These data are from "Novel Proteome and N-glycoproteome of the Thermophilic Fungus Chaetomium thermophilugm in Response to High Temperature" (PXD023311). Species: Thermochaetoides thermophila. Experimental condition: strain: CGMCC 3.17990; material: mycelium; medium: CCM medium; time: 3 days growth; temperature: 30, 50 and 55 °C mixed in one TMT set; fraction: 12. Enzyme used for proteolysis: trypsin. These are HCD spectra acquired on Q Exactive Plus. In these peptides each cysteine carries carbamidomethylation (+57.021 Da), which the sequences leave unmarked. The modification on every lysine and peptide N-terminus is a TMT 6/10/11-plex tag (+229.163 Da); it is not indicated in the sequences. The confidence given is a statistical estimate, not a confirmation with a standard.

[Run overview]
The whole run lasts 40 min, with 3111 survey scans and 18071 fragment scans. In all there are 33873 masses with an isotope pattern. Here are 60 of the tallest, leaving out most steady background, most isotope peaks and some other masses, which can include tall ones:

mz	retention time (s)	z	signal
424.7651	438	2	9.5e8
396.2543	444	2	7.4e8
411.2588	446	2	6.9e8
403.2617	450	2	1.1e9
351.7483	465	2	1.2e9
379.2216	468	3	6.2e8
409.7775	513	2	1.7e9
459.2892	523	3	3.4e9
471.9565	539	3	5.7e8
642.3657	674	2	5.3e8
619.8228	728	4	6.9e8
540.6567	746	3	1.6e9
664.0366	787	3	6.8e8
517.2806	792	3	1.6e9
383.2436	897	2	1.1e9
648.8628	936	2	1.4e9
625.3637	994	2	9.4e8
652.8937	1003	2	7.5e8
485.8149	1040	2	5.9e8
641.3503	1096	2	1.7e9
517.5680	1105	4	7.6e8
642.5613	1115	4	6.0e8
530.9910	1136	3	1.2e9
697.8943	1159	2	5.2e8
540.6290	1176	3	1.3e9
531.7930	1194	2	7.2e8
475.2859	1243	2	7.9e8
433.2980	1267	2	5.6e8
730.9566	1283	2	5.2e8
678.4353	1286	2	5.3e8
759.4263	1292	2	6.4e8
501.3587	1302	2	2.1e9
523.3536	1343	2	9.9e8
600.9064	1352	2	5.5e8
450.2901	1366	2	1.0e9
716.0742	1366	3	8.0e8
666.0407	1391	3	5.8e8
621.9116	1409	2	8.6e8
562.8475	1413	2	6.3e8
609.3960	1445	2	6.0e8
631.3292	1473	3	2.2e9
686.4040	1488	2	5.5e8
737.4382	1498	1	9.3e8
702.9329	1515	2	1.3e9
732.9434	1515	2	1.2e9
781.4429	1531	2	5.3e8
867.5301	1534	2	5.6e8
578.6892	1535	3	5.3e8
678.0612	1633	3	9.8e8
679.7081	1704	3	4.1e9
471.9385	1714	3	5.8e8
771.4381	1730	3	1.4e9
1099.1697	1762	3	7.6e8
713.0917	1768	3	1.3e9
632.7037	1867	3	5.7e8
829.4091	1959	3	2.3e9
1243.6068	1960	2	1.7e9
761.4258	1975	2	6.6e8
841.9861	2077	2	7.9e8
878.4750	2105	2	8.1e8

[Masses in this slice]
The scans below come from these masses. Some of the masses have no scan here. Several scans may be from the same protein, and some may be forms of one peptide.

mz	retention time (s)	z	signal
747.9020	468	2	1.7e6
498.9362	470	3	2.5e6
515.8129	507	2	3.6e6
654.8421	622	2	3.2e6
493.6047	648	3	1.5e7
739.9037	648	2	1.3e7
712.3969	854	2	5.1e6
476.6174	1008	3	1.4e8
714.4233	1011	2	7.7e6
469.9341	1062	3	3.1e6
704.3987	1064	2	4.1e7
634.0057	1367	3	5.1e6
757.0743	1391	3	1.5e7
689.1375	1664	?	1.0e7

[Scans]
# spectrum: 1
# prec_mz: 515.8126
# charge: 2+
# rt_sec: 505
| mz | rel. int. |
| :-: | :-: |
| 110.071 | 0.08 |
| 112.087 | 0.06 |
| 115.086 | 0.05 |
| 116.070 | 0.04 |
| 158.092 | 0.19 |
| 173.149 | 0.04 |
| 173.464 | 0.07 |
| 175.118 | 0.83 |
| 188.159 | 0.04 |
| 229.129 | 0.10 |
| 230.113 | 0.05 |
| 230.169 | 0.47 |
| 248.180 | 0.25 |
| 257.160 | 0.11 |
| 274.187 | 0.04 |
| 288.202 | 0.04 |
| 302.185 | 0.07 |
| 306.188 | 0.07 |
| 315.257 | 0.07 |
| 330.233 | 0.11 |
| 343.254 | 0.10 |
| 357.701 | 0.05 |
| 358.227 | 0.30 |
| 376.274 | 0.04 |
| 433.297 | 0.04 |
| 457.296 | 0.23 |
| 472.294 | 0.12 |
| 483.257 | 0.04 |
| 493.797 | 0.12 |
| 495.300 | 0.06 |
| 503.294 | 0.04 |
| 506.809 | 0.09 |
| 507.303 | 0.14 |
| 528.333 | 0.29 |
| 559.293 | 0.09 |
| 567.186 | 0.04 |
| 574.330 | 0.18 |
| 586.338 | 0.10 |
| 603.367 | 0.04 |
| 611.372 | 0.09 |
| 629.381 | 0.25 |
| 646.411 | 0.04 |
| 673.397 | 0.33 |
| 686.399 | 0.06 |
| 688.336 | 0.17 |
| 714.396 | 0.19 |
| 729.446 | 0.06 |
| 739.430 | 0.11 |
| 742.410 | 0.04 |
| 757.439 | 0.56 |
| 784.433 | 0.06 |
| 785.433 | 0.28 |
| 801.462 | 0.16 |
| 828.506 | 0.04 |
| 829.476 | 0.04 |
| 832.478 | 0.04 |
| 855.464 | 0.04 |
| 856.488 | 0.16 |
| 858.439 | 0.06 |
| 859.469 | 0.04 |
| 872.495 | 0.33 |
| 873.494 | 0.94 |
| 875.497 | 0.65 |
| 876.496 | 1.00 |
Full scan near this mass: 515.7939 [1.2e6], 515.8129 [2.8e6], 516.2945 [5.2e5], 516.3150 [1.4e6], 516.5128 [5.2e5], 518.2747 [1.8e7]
Interpreted peaks:
  175.12 y1
  274.19 y2
  503.29 y4
  574.33 y5
  673.40 y6
  358.23 b1
  457.30 b2
  528.33 b3
  629.38 b4
  757.44 b5
  158.09 y1-NH3
  257.16 y2-NH3
  611.37 b4-H2O
  739.43 b5-H2O
  330.23 a1
  729.45 a5
  506.81 precursor-H2O 2+
  507.30 precursor-NH3 2+
  112.09 imm. R-NH3
  230.17 intact tag
Shortlist: {"QVATQVR": "high, 99%"}
Source protein: Actin-related protein 2/3 complex subunit 5 (CTHT_0005540, G0RY60, Chaetomium thermophilum)

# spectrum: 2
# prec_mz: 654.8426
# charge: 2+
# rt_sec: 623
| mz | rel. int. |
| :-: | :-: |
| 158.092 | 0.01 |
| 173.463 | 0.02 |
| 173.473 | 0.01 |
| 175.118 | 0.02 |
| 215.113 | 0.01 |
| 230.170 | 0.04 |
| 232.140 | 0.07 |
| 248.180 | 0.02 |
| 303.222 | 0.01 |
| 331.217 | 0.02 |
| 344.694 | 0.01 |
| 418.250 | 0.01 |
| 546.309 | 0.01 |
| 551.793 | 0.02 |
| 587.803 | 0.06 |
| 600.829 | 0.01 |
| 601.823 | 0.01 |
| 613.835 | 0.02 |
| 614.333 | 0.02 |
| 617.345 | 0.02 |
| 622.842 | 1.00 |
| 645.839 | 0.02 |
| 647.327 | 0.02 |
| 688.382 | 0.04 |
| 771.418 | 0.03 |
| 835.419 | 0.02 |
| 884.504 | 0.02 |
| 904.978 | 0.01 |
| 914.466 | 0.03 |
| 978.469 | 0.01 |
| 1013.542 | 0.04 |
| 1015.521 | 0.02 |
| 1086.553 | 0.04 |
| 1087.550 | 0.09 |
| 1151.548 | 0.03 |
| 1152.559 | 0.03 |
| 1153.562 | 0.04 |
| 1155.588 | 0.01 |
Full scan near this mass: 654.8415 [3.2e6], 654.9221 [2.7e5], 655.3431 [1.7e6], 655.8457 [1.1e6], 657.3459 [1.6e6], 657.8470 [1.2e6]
Interpreted peaks:
  175.12 y1
  232.14 y2
  978.47 y9
  331.22 b1
  418.25 b2
  546.31 b3
  617.35 b4
  688.38 b5
  835.42 b6
  158.09 y1-NH3
  215.11 y2-NH3
  914.47 y9-CH4SO
  771.42 b6-CH4SO
  884.50 b7-CH4SO
  1013.54 b8-CH4SO
  303.22 a1
  622.84 precursor-CH4SO 2+
  645.84 precursor-H2O 2+
  230.17 intact tag
Shortlist: {"TSQAAM[Oxidation]LEGR": "fairly high, 90%"}
Source protein: O-methyltransferase-like protein (CTHT_0039970, G0S8Q5, Chaetomium thermophilum)

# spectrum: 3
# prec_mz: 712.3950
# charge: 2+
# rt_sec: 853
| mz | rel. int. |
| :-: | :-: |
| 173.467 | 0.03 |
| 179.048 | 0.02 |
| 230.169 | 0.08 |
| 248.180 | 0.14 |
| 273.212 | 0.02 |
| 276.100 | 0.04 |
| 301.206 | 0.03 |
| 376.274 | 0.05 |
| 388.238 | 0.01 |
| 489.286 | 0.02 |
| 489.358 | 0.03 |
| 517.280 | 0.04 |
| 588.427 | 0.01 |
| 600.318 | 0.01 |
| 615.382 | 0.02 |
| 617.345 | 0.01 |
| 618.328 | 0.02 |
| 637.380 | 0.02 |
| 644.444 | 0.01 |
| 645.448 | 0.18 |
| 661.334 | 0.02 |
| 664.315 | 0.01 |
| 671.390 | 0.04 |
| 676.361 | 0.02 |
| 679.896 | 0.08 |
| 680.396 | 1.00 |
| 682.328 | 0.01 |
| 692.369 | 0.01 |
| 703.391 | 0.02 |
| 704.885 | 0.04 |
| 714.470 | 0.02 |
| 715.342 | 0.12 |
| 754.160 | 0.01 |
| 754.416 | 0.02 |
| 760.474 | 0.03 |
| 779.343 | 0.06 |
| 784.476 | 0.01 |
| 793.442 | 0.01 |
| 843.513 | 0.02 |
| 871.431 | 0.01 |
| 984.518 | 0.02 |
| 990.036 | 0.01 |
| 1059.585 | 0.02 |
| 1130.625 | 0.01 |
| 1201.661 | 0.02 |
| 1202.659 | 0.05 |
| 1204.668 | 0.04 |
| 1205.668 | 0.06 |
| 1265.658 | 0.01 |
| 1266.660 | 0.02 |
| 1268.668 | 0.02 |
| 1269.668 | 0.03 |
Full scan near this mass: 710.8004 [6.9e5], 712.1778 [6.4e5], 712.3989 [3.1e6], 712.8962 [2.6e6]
Interpreted peaks:
  376.27 y1
  489.36 y2
  588.43 y3
  645.45 y4
  760.47 y5
  301.21 b1
  388.24 b2
  517.28 b3
  664.32 b4
  779.34 b5
  843.51 y6-CH4SO
  1059.59 y8-CH4SO
  600.32 b4-CH4SO
  715.34 b5-CH4SO
  871.43 b7-CH4SO
  984.52 b8-CH4SO
  273.21 a1
  489.29 a3
  680.40 precursor-CH4SO 2+
  703.39 precursor-H2O 2+
  230.17 intact tag
Shortlist: {"ASEM[Oxidation]N[Deamidated]GVLK": "high, 99%"}
Source protein: Actin-related protein 2/3 complex subunit 5 (CTHT_0005540, G0RY60, Chaetomium thermophilum)

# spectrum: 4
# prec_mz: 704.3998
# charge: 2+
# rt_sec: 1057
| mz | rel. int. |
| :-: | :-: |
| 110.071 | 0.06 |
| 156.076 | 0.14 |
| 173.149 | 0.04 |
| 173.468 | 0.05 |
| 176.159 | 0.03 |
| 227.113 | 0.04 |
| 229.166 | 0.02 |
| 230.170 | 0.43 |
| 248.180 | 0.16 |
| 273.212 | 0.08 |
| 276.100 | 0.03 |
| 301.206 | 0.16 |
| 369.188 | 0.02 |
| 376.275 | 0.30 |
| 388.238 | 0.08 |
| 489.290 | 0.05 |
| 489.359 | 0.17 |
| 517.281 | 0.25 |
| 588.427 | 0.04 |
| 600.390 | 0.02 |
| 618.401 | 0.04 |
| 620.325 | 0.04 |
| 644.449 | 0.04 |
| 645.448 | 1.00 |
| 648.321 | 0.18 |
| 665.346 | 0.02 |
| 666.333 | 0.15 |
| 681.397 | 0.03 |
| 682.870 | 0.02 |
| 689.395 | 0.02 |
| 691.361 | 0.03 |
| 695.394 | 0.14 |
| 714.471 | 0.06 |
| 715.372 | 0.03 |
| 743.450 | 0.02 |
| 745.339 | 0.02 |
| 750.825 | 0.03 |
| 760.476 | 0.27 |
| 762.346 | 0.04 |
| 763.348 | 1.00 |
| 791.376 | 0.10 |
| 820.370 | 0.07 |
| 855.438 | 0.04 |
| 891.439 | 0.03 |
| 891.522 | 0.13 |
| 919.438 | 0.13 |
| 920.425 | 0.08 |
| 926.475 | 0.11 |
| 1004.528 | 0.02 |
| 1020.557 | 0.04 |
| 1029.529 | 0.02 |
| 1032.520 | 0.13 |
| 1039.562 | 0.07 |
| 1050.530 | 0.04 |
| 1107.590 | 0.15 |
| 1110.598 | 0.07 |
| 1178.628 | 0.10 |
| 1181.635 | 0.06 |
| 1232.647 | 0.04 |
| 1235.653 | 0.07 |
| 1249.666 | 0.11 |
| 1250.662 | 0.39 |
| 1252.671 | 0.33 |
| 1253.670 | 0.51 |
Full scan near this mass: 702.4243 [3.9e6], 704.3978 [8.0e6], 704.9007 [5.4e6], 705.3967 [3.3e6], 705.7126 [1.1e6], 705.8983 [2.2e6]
Compared with scan 3, this peptide measures about 15.99 Da lighter. The peaks in common include scan 3's b1, b2, b3, y1, y2, y3, y4 and y5. Shifted by that mass: that scan's b4 to 648.32, b5 to 763.35.
Interpreted peaks:
  376.28 y1
  489.36 y2
  588.43 y3
  645.45 y4
  760.48 y5
  891.52 y6
  1020.56 y7
  1107.59 y8
  301.21 b1
  388.24 b2
  517.28 b3
  648.32 b4
  763.35 b5
  820.37 b6
  919.44 b7
  1032.52 b8
  743.45 y5-NH3
  745.34 b5-H2O
  273.21 a1
  489.29 a3
  620.33 a4
  891.44 a7
  1004.53 a8
  695.39 precursor-H2O 2+
  230.17 intact tag
Shortlist: {"ASEMN[Deamidated]GVLK": "high, 99%"}
Source protein: Actin-related protein 2/3 complex subunit 5 (CTHT_0005540, G0RY60, Chaetomium thermophilum)

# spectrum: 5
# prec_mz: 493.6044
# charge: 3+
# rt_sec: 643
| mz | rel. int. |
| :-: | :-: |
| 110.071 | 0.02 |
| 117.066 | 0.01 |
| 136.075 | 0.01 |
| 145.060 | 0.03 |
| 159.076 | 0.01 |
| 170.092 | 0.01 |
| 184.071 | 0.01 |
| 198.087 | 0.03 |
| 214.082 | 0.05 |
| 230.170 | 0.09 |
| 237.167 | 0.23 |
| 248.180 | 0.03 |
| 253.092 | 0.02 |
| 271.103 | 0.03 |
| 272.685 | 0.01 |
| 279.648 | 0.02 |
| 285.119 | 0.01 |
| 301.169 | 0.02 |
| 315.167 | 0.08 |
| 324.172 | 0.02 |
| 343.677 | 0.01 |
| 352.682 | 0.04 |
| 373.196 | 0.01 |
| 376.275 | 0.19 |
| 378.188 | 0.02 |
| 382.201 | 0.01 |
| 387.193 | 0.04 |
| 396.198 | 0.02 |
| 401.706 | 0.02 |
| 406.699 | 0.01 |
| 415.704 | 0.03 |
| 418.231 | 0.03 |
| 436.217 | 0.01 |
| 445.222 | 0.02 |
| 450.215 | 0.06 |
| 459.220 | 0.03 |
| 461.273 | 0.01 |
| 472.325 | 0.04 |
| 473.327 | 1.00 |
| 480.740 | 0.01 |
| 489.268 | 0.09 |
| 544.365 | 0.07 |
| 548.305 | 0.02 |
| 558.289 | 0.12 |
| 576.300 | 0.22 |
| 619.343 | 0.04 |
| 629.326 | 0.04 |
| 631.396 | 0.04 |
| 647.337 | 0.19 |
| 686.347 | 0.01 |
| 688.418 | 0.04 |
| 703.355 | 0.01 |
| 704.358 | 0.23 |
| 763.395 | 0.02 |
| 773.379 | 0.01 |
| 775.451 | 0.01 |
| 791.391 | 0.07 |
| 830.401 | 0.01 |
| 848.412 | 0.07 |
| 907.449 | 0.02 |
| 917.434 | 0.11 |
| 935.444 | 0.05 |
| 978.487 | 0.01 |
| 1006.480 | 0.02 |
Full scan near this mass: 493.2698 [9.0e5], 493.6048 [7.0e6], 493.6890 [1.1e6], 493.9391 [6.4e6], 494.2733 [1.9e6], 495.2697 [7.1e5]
Interpreted peaks:
  376.28 y1
  473.33 y2
  237.17 y2 2+
  544.37 y3
  272.69 y3 2+
  631.40 y4
  688.42 y5
  775.45 y6
  418.23 b2
  489.27 b3
  576.30 b4
  647.34 b5
  704.36 b6
  791.39 b7
  848.41 b8
  935.44 b9
  1006.48 b10
  558.29 b4-H2O
  629.33 b5-H2O
  686.35 b6-H2O
  773.38 b7-H2O
  830.40 b8-H2O
  917.43 b9-H2O
  461.27 a3
  548.31 a4
  619.34 a5
  763.40 a7
  907.45 a9
  978.49 a10
  117.07 internal GS-CO
  145.06 internal GS
  159.08 internal AS
  230.17 intact tag
Shortlist: {"GMASAGSGSAPK": "high, 99%"}
Source protein: Actin-related protein 2/3 complex subunit 5 (CTHT_0005540, G0RY60, Chaetomium thermophilum)

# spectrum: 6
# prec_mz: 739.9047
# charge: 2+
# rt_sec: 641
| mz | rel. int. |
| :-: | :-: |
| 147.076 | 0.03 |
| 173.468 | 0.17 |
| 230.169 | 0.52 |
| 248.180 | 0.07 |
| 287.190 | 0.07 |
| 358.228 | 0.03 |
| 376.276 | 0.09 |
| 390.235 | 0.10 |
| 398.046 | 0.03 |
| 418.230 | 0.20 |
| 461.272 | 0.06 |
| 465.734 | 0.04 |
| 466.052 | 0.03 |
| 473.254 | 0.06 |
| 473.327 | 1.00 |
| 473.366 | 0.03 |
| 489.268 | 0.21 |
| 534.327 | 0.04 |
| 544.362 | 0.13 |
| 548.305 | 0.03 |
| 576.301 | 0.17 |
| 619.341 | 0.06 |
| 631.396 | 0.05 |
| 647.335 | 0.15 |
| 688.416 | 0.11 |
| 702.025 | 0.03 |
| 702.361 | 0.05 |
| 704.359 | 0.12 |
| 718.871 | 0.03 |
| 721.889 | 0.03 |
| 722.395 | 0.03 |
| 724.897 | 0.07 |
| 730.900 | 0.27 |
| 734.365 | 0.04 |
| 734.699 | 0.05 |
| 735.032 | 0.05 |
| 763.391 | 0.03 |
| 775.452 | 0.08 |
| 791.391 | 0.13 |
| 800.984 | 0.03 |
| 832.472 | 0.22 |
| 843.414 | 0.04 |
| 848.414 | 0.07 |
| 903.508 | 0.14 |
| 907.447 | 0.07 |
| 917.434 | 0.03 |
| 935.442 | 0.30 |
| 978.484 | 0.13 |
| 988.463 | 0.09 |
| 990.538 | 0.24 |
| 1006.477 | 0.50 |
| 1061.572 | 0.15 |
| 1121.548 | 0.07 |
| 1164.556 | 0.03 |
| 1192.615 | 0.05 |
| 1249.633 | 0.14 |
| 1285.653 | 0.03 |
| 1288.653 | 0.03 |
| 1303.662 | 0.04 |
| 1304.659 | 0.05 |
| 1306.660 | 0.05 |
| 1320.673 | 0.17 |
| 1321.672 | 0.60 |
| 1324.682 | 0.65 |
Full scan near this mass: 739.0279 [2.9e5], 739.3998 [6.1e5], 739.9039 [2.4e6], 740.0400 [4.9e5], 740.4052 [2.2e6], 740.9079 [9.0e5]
The same neutral mass as scan 5, at another charge and at about the same time. The peaks in common include that scan's b9, b10, y1, y2, y3, y4, y5 and y6.
Interpreted peaks:
  376.28 y1
  473.33 y2
  544.36 y3
  631.40 y4
  688.42 y5
  775.45 y6
  832.47 y7
  903.51 y8
  990.54 y9
  1061.57 y10
  1192.62 y11
  287.19 b1
  418.23 b2
  489.27 b3
  576.30 b4
  647.34 b5
  704.36 b6
  791.39 b7
  848.41 b8
  935.44 b9
  1006.48 b10
  917.43 b9-H2O
  988.46 b10-H2O
  390.24 a2
  461.27 a3
  548.31 a4
  619.34 a5
  763.39 a7
  907.45 a9
  978.48 a10
  730.90 precursor-H2O 2+
  230.17 intact tag
Shortlist: {"GMASAGSGSAPK": "high, 99%"}
Source protein: Actin-related protein 2/3 complex subunit 5 (CTHT_0005540, G0RY60, Chaetomium thermophilum)

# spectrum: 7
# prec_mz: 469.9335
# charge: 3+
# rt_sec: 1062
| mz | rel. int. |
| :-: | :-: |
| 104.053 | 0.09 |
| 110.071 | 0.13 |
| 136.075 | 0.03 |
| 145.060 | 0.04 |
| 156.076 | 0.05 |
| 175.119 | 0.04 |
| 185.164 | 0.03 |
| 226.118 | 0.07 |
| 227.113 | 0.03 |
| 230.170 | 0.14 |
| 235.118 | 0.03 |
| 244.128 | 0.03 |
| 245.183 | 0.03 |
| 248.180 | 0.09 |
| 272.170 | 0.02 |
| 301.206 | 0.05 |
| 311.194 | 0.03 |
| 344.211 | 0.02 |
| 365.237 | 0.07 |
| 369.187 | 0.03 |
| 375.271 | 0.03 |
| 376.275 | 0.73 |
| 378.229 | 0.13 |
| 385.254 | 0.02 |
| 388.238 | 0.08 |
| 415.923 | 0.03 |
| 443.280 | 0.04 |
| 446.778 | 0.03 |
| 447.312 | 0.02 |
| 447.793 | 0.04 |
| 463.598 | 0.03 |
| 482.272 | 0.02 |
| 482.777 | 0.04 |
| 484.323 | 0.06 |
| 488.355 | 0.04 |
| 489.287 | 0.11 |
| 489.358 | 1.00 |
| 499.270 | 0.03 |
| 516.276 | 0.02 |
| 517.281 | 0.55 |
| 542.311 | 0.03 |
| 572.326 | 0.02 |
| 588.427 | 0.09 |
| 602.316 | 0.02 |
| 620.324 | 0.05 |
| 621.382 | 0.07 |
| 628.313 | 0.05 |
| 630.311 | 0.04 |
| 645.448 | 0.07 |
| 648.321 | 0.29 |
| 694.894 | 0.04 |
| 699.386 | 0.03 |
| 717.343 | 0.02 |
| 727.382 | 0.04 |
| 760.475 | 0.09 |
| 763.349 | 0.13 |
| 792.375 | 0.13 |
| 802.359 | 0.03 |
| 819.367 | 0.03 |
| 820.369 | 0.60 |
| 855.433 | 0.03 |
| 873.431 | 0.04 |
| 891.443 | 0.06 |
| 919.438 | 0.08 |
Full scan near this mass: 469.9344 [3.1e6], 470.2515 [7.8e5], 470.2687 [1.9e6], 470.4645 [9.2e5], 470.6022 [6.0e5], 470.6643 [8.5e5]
The same neutral mass as scan 4, at another charge and at about the same time. Recurring here: that scan's b5, b6, b7, y1, y2, y3, y4 and y5.
Interpreted peaks:
  376.28 y1
  489.36 y2
  245.18 y2 2+
  588.43 y3
  645.45 y4
  760.48 y5
  301.21 b1
  388.24 b2
  517.28 b3
  648.32 b4
  763.35 b5
  820.37 b6
  919.44 b7
  499.27 b3-H2O
  630.31 b4-H2O
  802.36 b6-H2O
  489.29 a3
  620.32 a4
  792.38 a6
  891.44 a7
  104.05 imm. M
  230.17 intact tag
Shortlist: {"ASEMN[Deamidated]GVLK": "high, 99%"}
Source protein: Actin-related protein 2/3 complex subunit 5 (CTHT_0005540, G0RY60, Chaetomium thermophilum)

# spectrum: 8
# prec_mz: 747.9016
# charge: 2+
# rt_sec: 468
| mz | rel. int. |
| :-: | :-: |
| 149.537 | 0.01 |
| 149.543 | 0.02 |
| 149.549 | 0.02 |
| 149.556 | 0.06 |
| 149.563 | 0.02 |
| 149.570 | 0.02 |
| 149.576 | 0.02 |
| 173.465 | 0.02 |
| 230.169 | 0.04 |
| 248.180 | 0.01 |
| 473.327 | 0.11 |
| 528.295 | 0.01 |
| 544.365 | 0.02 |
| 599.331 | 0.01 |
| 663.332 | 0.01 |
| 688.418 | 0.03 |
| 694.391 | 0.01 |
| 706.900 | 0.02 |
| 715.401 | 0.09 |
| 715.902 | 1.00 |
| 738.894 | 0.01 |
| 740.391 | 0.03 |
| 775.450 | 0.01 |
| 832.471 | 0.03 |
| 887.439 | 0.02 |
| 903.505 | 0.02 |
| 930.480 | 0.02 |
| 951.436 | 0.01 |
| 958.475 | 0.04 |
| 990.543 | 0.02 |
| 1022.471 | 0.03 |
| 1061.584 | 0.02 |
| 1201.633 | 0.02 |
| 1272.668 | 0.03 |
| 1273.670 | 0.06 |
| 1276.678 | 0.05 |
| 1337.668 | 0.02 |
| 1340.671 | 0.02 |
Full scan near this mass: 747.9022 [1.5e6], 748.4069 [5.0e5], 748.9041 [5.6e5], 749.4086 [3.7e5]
Compared with scan 6, this peptide measures about 15.99 Da heavier. The peaks in common include that scan's y2, y3, y5, y6, y7, y8, y9 and y10. Shifted by that mass: scan 6's b5 to 663.33, b9 to 951.44, b10 to 1022.47.
Interpreted peaks:
  473.33 y2
  544.37 y3
  688.42 y5
  775.45 y6
  832.47 y7
  903.51 y8
  990.54 y9
  1061.58 y10
  663.33 b5
  951.44 b9
  1022.47 b10
  528.30 b4-CH4SO
  599.33 b5-CH4SO
  887.44 b9-CH4SO
  958.48 b10-CH4SO
  715.90 precursor-CH4SO 2+
  738.89 precursor-H2O 2+
  230.17 intact tag
Shortlist: {"GM[Oxidation]ASAGSGSAPK": "high, 99%"}
Source protein: Actin-related protein 2/3 complex subunit 5 (CTHT_0005540, G0RY60, Chaetomium thermophilum)

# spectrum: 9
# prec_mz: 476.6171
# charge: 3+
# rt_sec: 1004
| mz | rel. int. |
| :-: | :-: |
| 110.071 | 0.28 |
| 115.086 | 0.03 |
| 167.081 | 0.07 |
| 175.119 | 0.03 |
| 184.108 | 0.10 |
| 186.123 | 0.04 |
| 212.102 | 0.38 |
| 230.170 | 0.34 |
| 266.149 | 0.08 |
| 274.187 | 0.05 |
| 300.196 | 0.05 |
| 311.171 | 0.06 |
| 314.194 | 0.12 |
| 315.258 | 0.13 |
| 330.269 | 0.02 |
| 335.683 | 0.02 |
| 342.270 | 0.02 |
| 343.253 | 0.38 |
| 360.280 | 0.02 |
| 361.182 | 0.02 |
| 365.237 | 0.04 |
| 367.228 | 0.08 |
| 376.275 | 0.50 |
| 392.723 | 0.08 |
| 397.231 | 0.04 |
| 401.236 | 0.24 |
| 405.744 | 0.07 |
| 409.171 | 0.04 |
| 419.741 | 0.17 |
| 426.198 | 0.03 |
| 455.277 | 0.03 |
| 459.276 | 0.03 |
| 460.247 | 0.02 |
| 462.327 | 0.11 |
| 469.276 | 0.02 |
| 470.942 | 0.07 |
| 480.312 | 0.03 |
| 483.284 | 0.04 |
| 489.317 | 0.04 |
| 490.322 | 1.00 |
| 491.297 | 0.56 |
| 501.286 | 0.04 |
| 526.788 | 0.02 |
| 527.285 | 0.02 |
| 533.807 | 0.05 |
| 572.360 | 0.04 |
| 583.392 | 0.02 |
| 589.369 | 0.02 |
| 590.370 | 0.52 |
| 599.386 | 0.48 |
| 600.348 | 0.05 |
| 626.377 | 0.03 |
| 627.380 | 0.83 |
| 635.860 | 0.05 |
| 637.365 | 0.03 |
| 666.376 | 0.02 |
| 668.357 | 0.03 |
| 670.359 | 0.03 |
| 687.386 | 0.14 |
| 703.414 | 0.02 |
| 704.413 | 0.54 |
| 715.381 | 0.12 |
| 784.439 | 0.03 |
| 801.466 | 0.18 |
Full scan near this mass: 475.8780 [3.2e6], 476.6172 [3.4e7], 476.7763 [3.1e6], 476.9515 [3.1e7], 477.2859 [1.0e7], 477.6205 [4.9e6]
Interpreted peaks:
  376.28 y1
  491.30 y2
  590.37 y3
  704.41 y4
  801.47 y5
  401.24 y5 2+
  343.25 b1
  490.32 b2
  627.38 b3
  314.19 b3 2+
  419.74 b5 2+
  469.28 b6 2+
  526.79 b7 2+
  572.36 y3-H2O
  687.39 y4-NH3
  784.44 y5-NH3
  392.72 y5-NH3 2+
  315.26 a1
  462.33 a2
  599.39 a3
  470.94 precursor-NH3 3+
  184.11 internal PN-CO
  212.10 internal PN
  311.17 internal PNV
  426.20 internal PNVD
  110.07 imm. H
  230.17 intact tag
  527.29 b7 2+ 13C
Shortlist: {"IFHPNVDK": "high, 99%"}
Source protein: E2 ubiquitin-conjugating enzyme (CTHT_0013270, G0S1E1, Chaetomium thermophilum)

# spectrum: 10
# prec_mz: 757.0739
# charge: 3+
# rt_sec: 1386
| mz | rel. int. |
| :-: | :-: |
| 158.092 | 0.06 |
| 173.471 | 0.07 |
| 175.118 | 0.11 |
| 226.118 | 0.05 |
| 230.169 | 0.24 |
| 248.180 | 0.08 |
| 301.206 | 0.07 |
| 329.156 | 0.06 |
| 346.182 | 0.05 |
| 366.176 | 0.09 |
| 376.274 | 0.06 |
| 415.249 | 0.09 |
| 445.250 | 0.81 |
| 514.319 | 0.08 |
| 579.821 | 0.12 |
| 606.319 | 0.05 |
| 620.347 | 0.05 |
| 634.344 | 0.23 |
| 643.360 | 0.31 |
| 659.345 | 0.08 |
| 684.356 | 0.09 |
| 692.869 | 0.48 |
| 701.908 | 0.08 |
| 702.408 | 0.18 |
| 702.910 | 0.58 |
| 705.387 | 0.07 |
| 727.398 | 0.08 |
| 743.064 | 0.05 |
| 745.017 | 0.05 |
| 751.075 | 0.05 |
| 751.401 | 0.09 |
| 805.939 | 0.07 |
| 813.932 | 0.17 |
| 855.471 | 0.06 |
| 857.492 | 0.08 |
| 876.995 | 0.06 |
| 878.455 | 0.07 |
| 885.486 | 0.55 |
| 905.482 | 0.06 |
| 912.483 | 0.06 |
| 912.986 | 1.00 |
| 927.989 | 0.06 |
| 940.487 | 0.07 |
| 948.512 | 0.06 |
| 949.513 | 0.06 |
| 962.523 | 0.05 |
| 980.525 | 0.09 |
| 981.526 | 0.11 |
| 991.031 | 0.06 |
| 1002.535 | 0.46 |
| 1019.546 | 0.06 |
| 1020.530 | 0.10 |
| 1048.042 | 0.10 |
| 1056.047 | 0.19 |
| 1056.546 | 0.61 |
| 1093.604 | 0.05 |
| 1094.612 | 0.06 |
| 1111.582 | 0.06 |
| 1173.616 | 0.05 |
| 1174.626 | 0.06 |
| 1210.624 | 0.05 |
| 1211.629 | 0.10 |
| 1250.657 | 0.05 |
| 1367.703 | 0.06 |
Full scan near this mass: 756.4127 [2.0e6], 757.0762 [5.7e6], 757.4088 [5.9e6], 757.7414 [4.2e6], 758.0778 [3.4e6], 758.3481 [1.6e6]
Interpreted peaks:
  175.12 y1
  346.18 y4
  445.25 y5
  659.35 y7
  905.48 y9
  1002.54 y10
  579.82 y11 2+
  692.87 y13 2+
  813.93 y15 2+
  878.46 y16 2+
  927.99 y17 2+
  415.25 b2
  514.32 b3
  643.36 b4
  885.49 b6
  1111.58 b8
  634.34 b9 2+
  805.94 b12 2+
  855.47 b13 2+
  912.99 b14 2+
  962.52 b15 2+
  991.03 b16 2+
  1019.55 b17 2+
  158.09 y1-NH3
  329.16 y4-NH3
  1367.70 y13-NH3
  684.36 y13-NH3 2+
  1250.66 b9-NH3
  857.49 a6
  751.08 precursor-H2O 3+
  751.40 precursor-NH3 3+
  230.17 intact tag
Shortlist: {"GQVELEPERPFVVDVGGGR": "high, 99%"}
Source protein: O-methyltransferase-like protein (CTHT_0039970, G0S8Q5, Chaetomium thermophilum)

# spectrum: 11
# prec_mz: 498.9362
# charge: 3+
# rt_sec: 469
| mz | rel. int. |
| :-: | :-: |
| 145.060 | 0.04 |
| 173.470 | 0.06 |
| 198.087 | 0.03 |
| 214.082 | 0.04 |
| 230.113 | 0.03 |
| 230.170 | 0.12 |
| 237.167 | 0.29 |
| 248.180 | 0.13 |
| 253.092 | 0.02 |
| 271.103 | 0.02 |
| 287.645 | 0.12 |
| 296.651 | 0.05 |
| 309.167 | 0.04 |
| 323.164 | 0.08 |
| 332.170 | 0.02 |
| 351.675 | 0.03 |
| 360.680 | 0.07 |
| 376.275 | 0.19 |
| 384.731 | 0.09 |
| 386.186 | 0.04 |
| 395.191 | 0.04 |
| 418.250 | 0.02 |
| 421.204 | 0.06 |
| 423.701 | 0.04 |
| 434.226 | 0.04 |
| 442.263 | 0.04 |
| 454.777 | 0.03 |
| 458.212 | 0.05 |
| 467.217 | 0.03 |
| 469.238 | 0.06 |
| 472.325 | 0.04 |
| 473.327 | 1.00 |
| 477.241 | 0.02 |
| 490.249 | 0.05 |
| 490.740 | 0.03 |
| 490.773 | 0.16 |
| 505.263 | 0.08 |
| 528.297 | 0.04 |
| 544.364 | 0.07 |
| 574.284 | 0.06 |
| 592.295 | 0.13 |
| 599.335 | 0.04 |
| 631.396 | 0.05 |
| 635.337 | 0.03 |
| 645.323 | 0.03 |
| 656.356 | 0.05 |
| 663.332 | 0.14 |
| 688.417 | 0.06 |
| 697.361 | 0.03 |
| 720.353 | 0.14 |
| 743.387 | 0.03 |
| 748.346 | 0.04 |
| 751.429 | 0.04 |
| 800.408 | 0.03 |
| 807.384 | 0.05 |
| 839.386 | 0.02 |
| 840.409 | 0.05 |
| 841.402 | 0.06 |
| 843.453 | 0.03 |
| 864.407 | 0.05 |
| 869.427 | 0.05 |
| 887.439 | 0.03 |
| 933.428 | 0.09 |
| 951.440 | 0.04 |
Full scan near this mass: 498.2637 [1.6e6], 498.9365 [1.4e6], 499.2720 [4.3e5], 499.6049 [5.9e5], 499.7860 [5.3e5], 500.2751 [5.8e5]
The same neutral mass as scan 8, at another charge and at about the same time. Shared peaks include that scan's b5, b9, y2, y3 and y5.
Interpreted peaks:
  376.28 y1
  473.33 y2
  237.17 y2 2+
  544.36 y3
  631.40 y4
  688.42 y5
  434.23 b2
  505.26 b3
  592.30 b4
  663.33 b5
  720.35 b6
  807.38 b7
  864.41 b8
  951.44 b9
  528.30 b4-CH4SO
  574.28 b4-H2O
  599.34 b5-CH4SO
  645.32 b5-H2O
  656.36 b6-CH4SO
  743.39 b7-CH4SO
  800.41 b8-CH4SO
  887.44 b9-CH4SO
  933.43 b9-H2O
  635.34 a5
  145.06 internal GS
  230.11 internal ASA
  230.17 intact tag
Shortlist: {"GM[Oxidation]ASAGSGSAPK": "high, 99%"}
Source protein: Actin-related protein 2/3 complex subunit 5 (CTHT_0005540, G0RY60, Chaetomium thermophilum)

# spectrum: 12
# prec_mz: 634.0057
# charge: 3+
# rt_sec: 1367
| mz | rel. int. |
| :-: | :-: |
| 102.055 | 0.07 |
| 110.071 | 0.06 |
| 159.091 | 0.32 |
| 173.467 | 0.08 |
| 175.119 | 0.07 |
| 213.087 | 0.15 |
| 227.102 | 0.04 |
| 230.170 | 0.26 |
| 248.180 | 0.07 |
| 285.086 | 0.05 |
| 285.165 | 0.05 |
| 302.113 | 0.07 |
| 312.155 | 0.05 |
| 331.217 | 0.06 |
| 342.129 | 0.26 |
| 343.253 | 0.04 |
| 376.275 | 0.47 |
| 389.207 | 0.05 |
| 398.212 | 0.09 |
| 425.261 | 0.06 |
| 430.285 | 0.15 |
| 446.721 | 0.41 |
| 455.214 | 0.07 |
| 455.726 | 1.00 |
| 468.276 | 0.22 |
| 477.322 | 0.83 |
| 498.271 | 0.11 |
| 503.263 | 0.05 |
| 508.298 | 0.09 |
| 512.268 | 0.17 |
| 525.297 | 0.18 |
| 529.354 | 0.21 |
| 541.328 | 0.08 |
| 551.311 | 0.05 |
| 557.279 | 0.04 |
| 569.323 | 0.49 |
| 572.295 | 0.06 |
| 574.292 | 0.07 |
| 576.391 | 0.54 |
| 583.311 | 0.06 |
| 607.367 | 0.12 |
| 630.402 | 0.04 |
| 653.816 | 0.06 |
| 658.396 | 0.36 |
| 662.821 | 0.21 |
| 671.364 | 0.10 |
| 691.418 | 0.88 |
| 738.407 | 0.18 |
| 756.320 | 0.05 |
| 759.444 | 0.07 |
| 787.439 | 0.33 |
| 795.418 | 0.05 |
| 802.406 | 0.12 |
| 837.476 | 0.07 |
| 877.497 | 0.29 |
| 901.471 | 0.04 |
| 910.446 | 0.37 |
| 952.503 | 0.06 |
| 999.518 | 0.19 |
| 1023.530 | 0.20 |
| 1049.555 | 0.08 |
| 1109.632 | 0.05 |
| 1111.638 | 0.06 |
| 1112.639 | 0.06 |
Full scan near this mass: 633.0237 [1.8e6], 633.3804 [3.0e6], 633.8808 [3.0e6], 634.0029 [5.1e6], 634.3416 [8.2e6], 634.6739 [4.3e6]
Interpreted peaks:
  376.28 y1
  477.32 y2
  576.39 y3
  691.42 y4
  877.50 y5
  331.22 b1
  468.28 b2
  569.32 b3
  285.17 b3 2+
  795.42 b5
  398.21 b5 2+
  910.45 b6
  455.73 b6 2+
  1023.53 b7
  512.27 b7 2+
  662.82 b9 2+
  551.31 b3-H2O
  389.21 b5-H2O 2+
  446.72 b6-H2O 2+
  503.26 b7-H2O 2+
  653.82 b9-H2O 2+
  541.33 a3
  227.10 internal PE
  302.11 internal WD
  342.13 internal PED
  455.21 internal PEDL
  756.32 internal PEDLWD
  102.06 imm. E
  110.07 imm. H
  159.09 imm. W
  230.17 intact tag
Shortlist: {"THTPEDLWDVTK": "fairly high, 90%"}
Source protein: O-methyltransferase-like protein (CTHT_0039970, G0S8Q5, Chaetomium thermophilum)
Another precursor seems to contribute: SIVEEPDVMVM[Oxidation]HLR, charge 3, m/z 634.00; its peaks: y1 175.12, y3 425.26, b2 430.29, b3 529.35, y4 572.30, b4 658.40, y5 671.36, b5 787.44, y6 802.41, y7 901.47, b7 999.52

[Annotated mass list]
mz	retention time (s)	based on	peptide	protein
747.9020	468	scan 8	GM[Oxidation]ASAGSGSAPK	Actin-related protein 2/3 complex subunit 5 (G0RY60)
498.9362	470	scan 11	GM[Oxidation]ASAGSGSAPK	Actin-related protein 2/3 complex subunit 5 (G0RY60)
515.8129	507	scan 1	QVATQVR	Actin-related protein 2/3 complex subunit 5 (G0RY60)
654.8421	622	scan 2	TSQAAM[Oxidation]LEGR	O-methyltransferase-like protein (G0S8Q5)
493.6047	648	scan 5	GMASAGSGSAPK	Actin-related protein 2/3 complex subunit 5 (G0RY60)
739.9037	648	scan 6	GMASAGSGSAPK	Actin-related protein 2/3 complex subunit 5 (G0RY60)
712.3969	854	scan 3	ASEM[Oxidation]N[Deamidated]GVLK	Actin-related protein 2/3 complex subunit 5 (G0RY60)
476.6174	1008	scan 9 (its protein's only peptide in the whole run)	IFHPNVDK	E2 ubiquitin-conjugating enzyme (G0S1E1) (rests on one peptide)
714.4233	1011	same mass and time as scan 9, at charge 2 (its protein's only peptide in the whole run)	IFHPNVDK	E2 ubiquitin-conjugating enzyme (G0S1E1) (rests on one peptide)
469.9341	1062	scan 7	ASEMN[Deamidated]GVLK	Actin-related protein 2/3 complex subunit 5 (G0RY60)
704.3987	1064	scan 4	ASEMN[Deamidated]GVLK	Actin-related protein 2/3 complex subunit 5 (G0RY60)
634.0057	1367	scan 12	THTPEDLWDVTK	O-methyltransferase-like protein (G0S8Q5)
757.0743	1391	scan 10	GQVELEPERPFVVDVGGGR	O-methyltransferase-like protein (G0S8Q5)
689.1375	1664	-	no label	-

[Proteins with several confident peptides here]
- Scans 1, 3, 4, 5, 6, 7, 8 and 11: 3 peptides of Actin-related protein 2/3 complex subunit 5 (CTHT_0005540, G0RY60, Chaetomium thermophilum). These scans cover residues 52-58, 105-113 and 135-146 of its 206 residues.
- Scans 2, 10 and 12: 3 peptides of O-methyltransferase-like protein (CTHT_0039970, G0S8Q5, Chaetomium thermophilum). These scans cover residues 155-166, 220-238 and 386-395 of its 400 residues.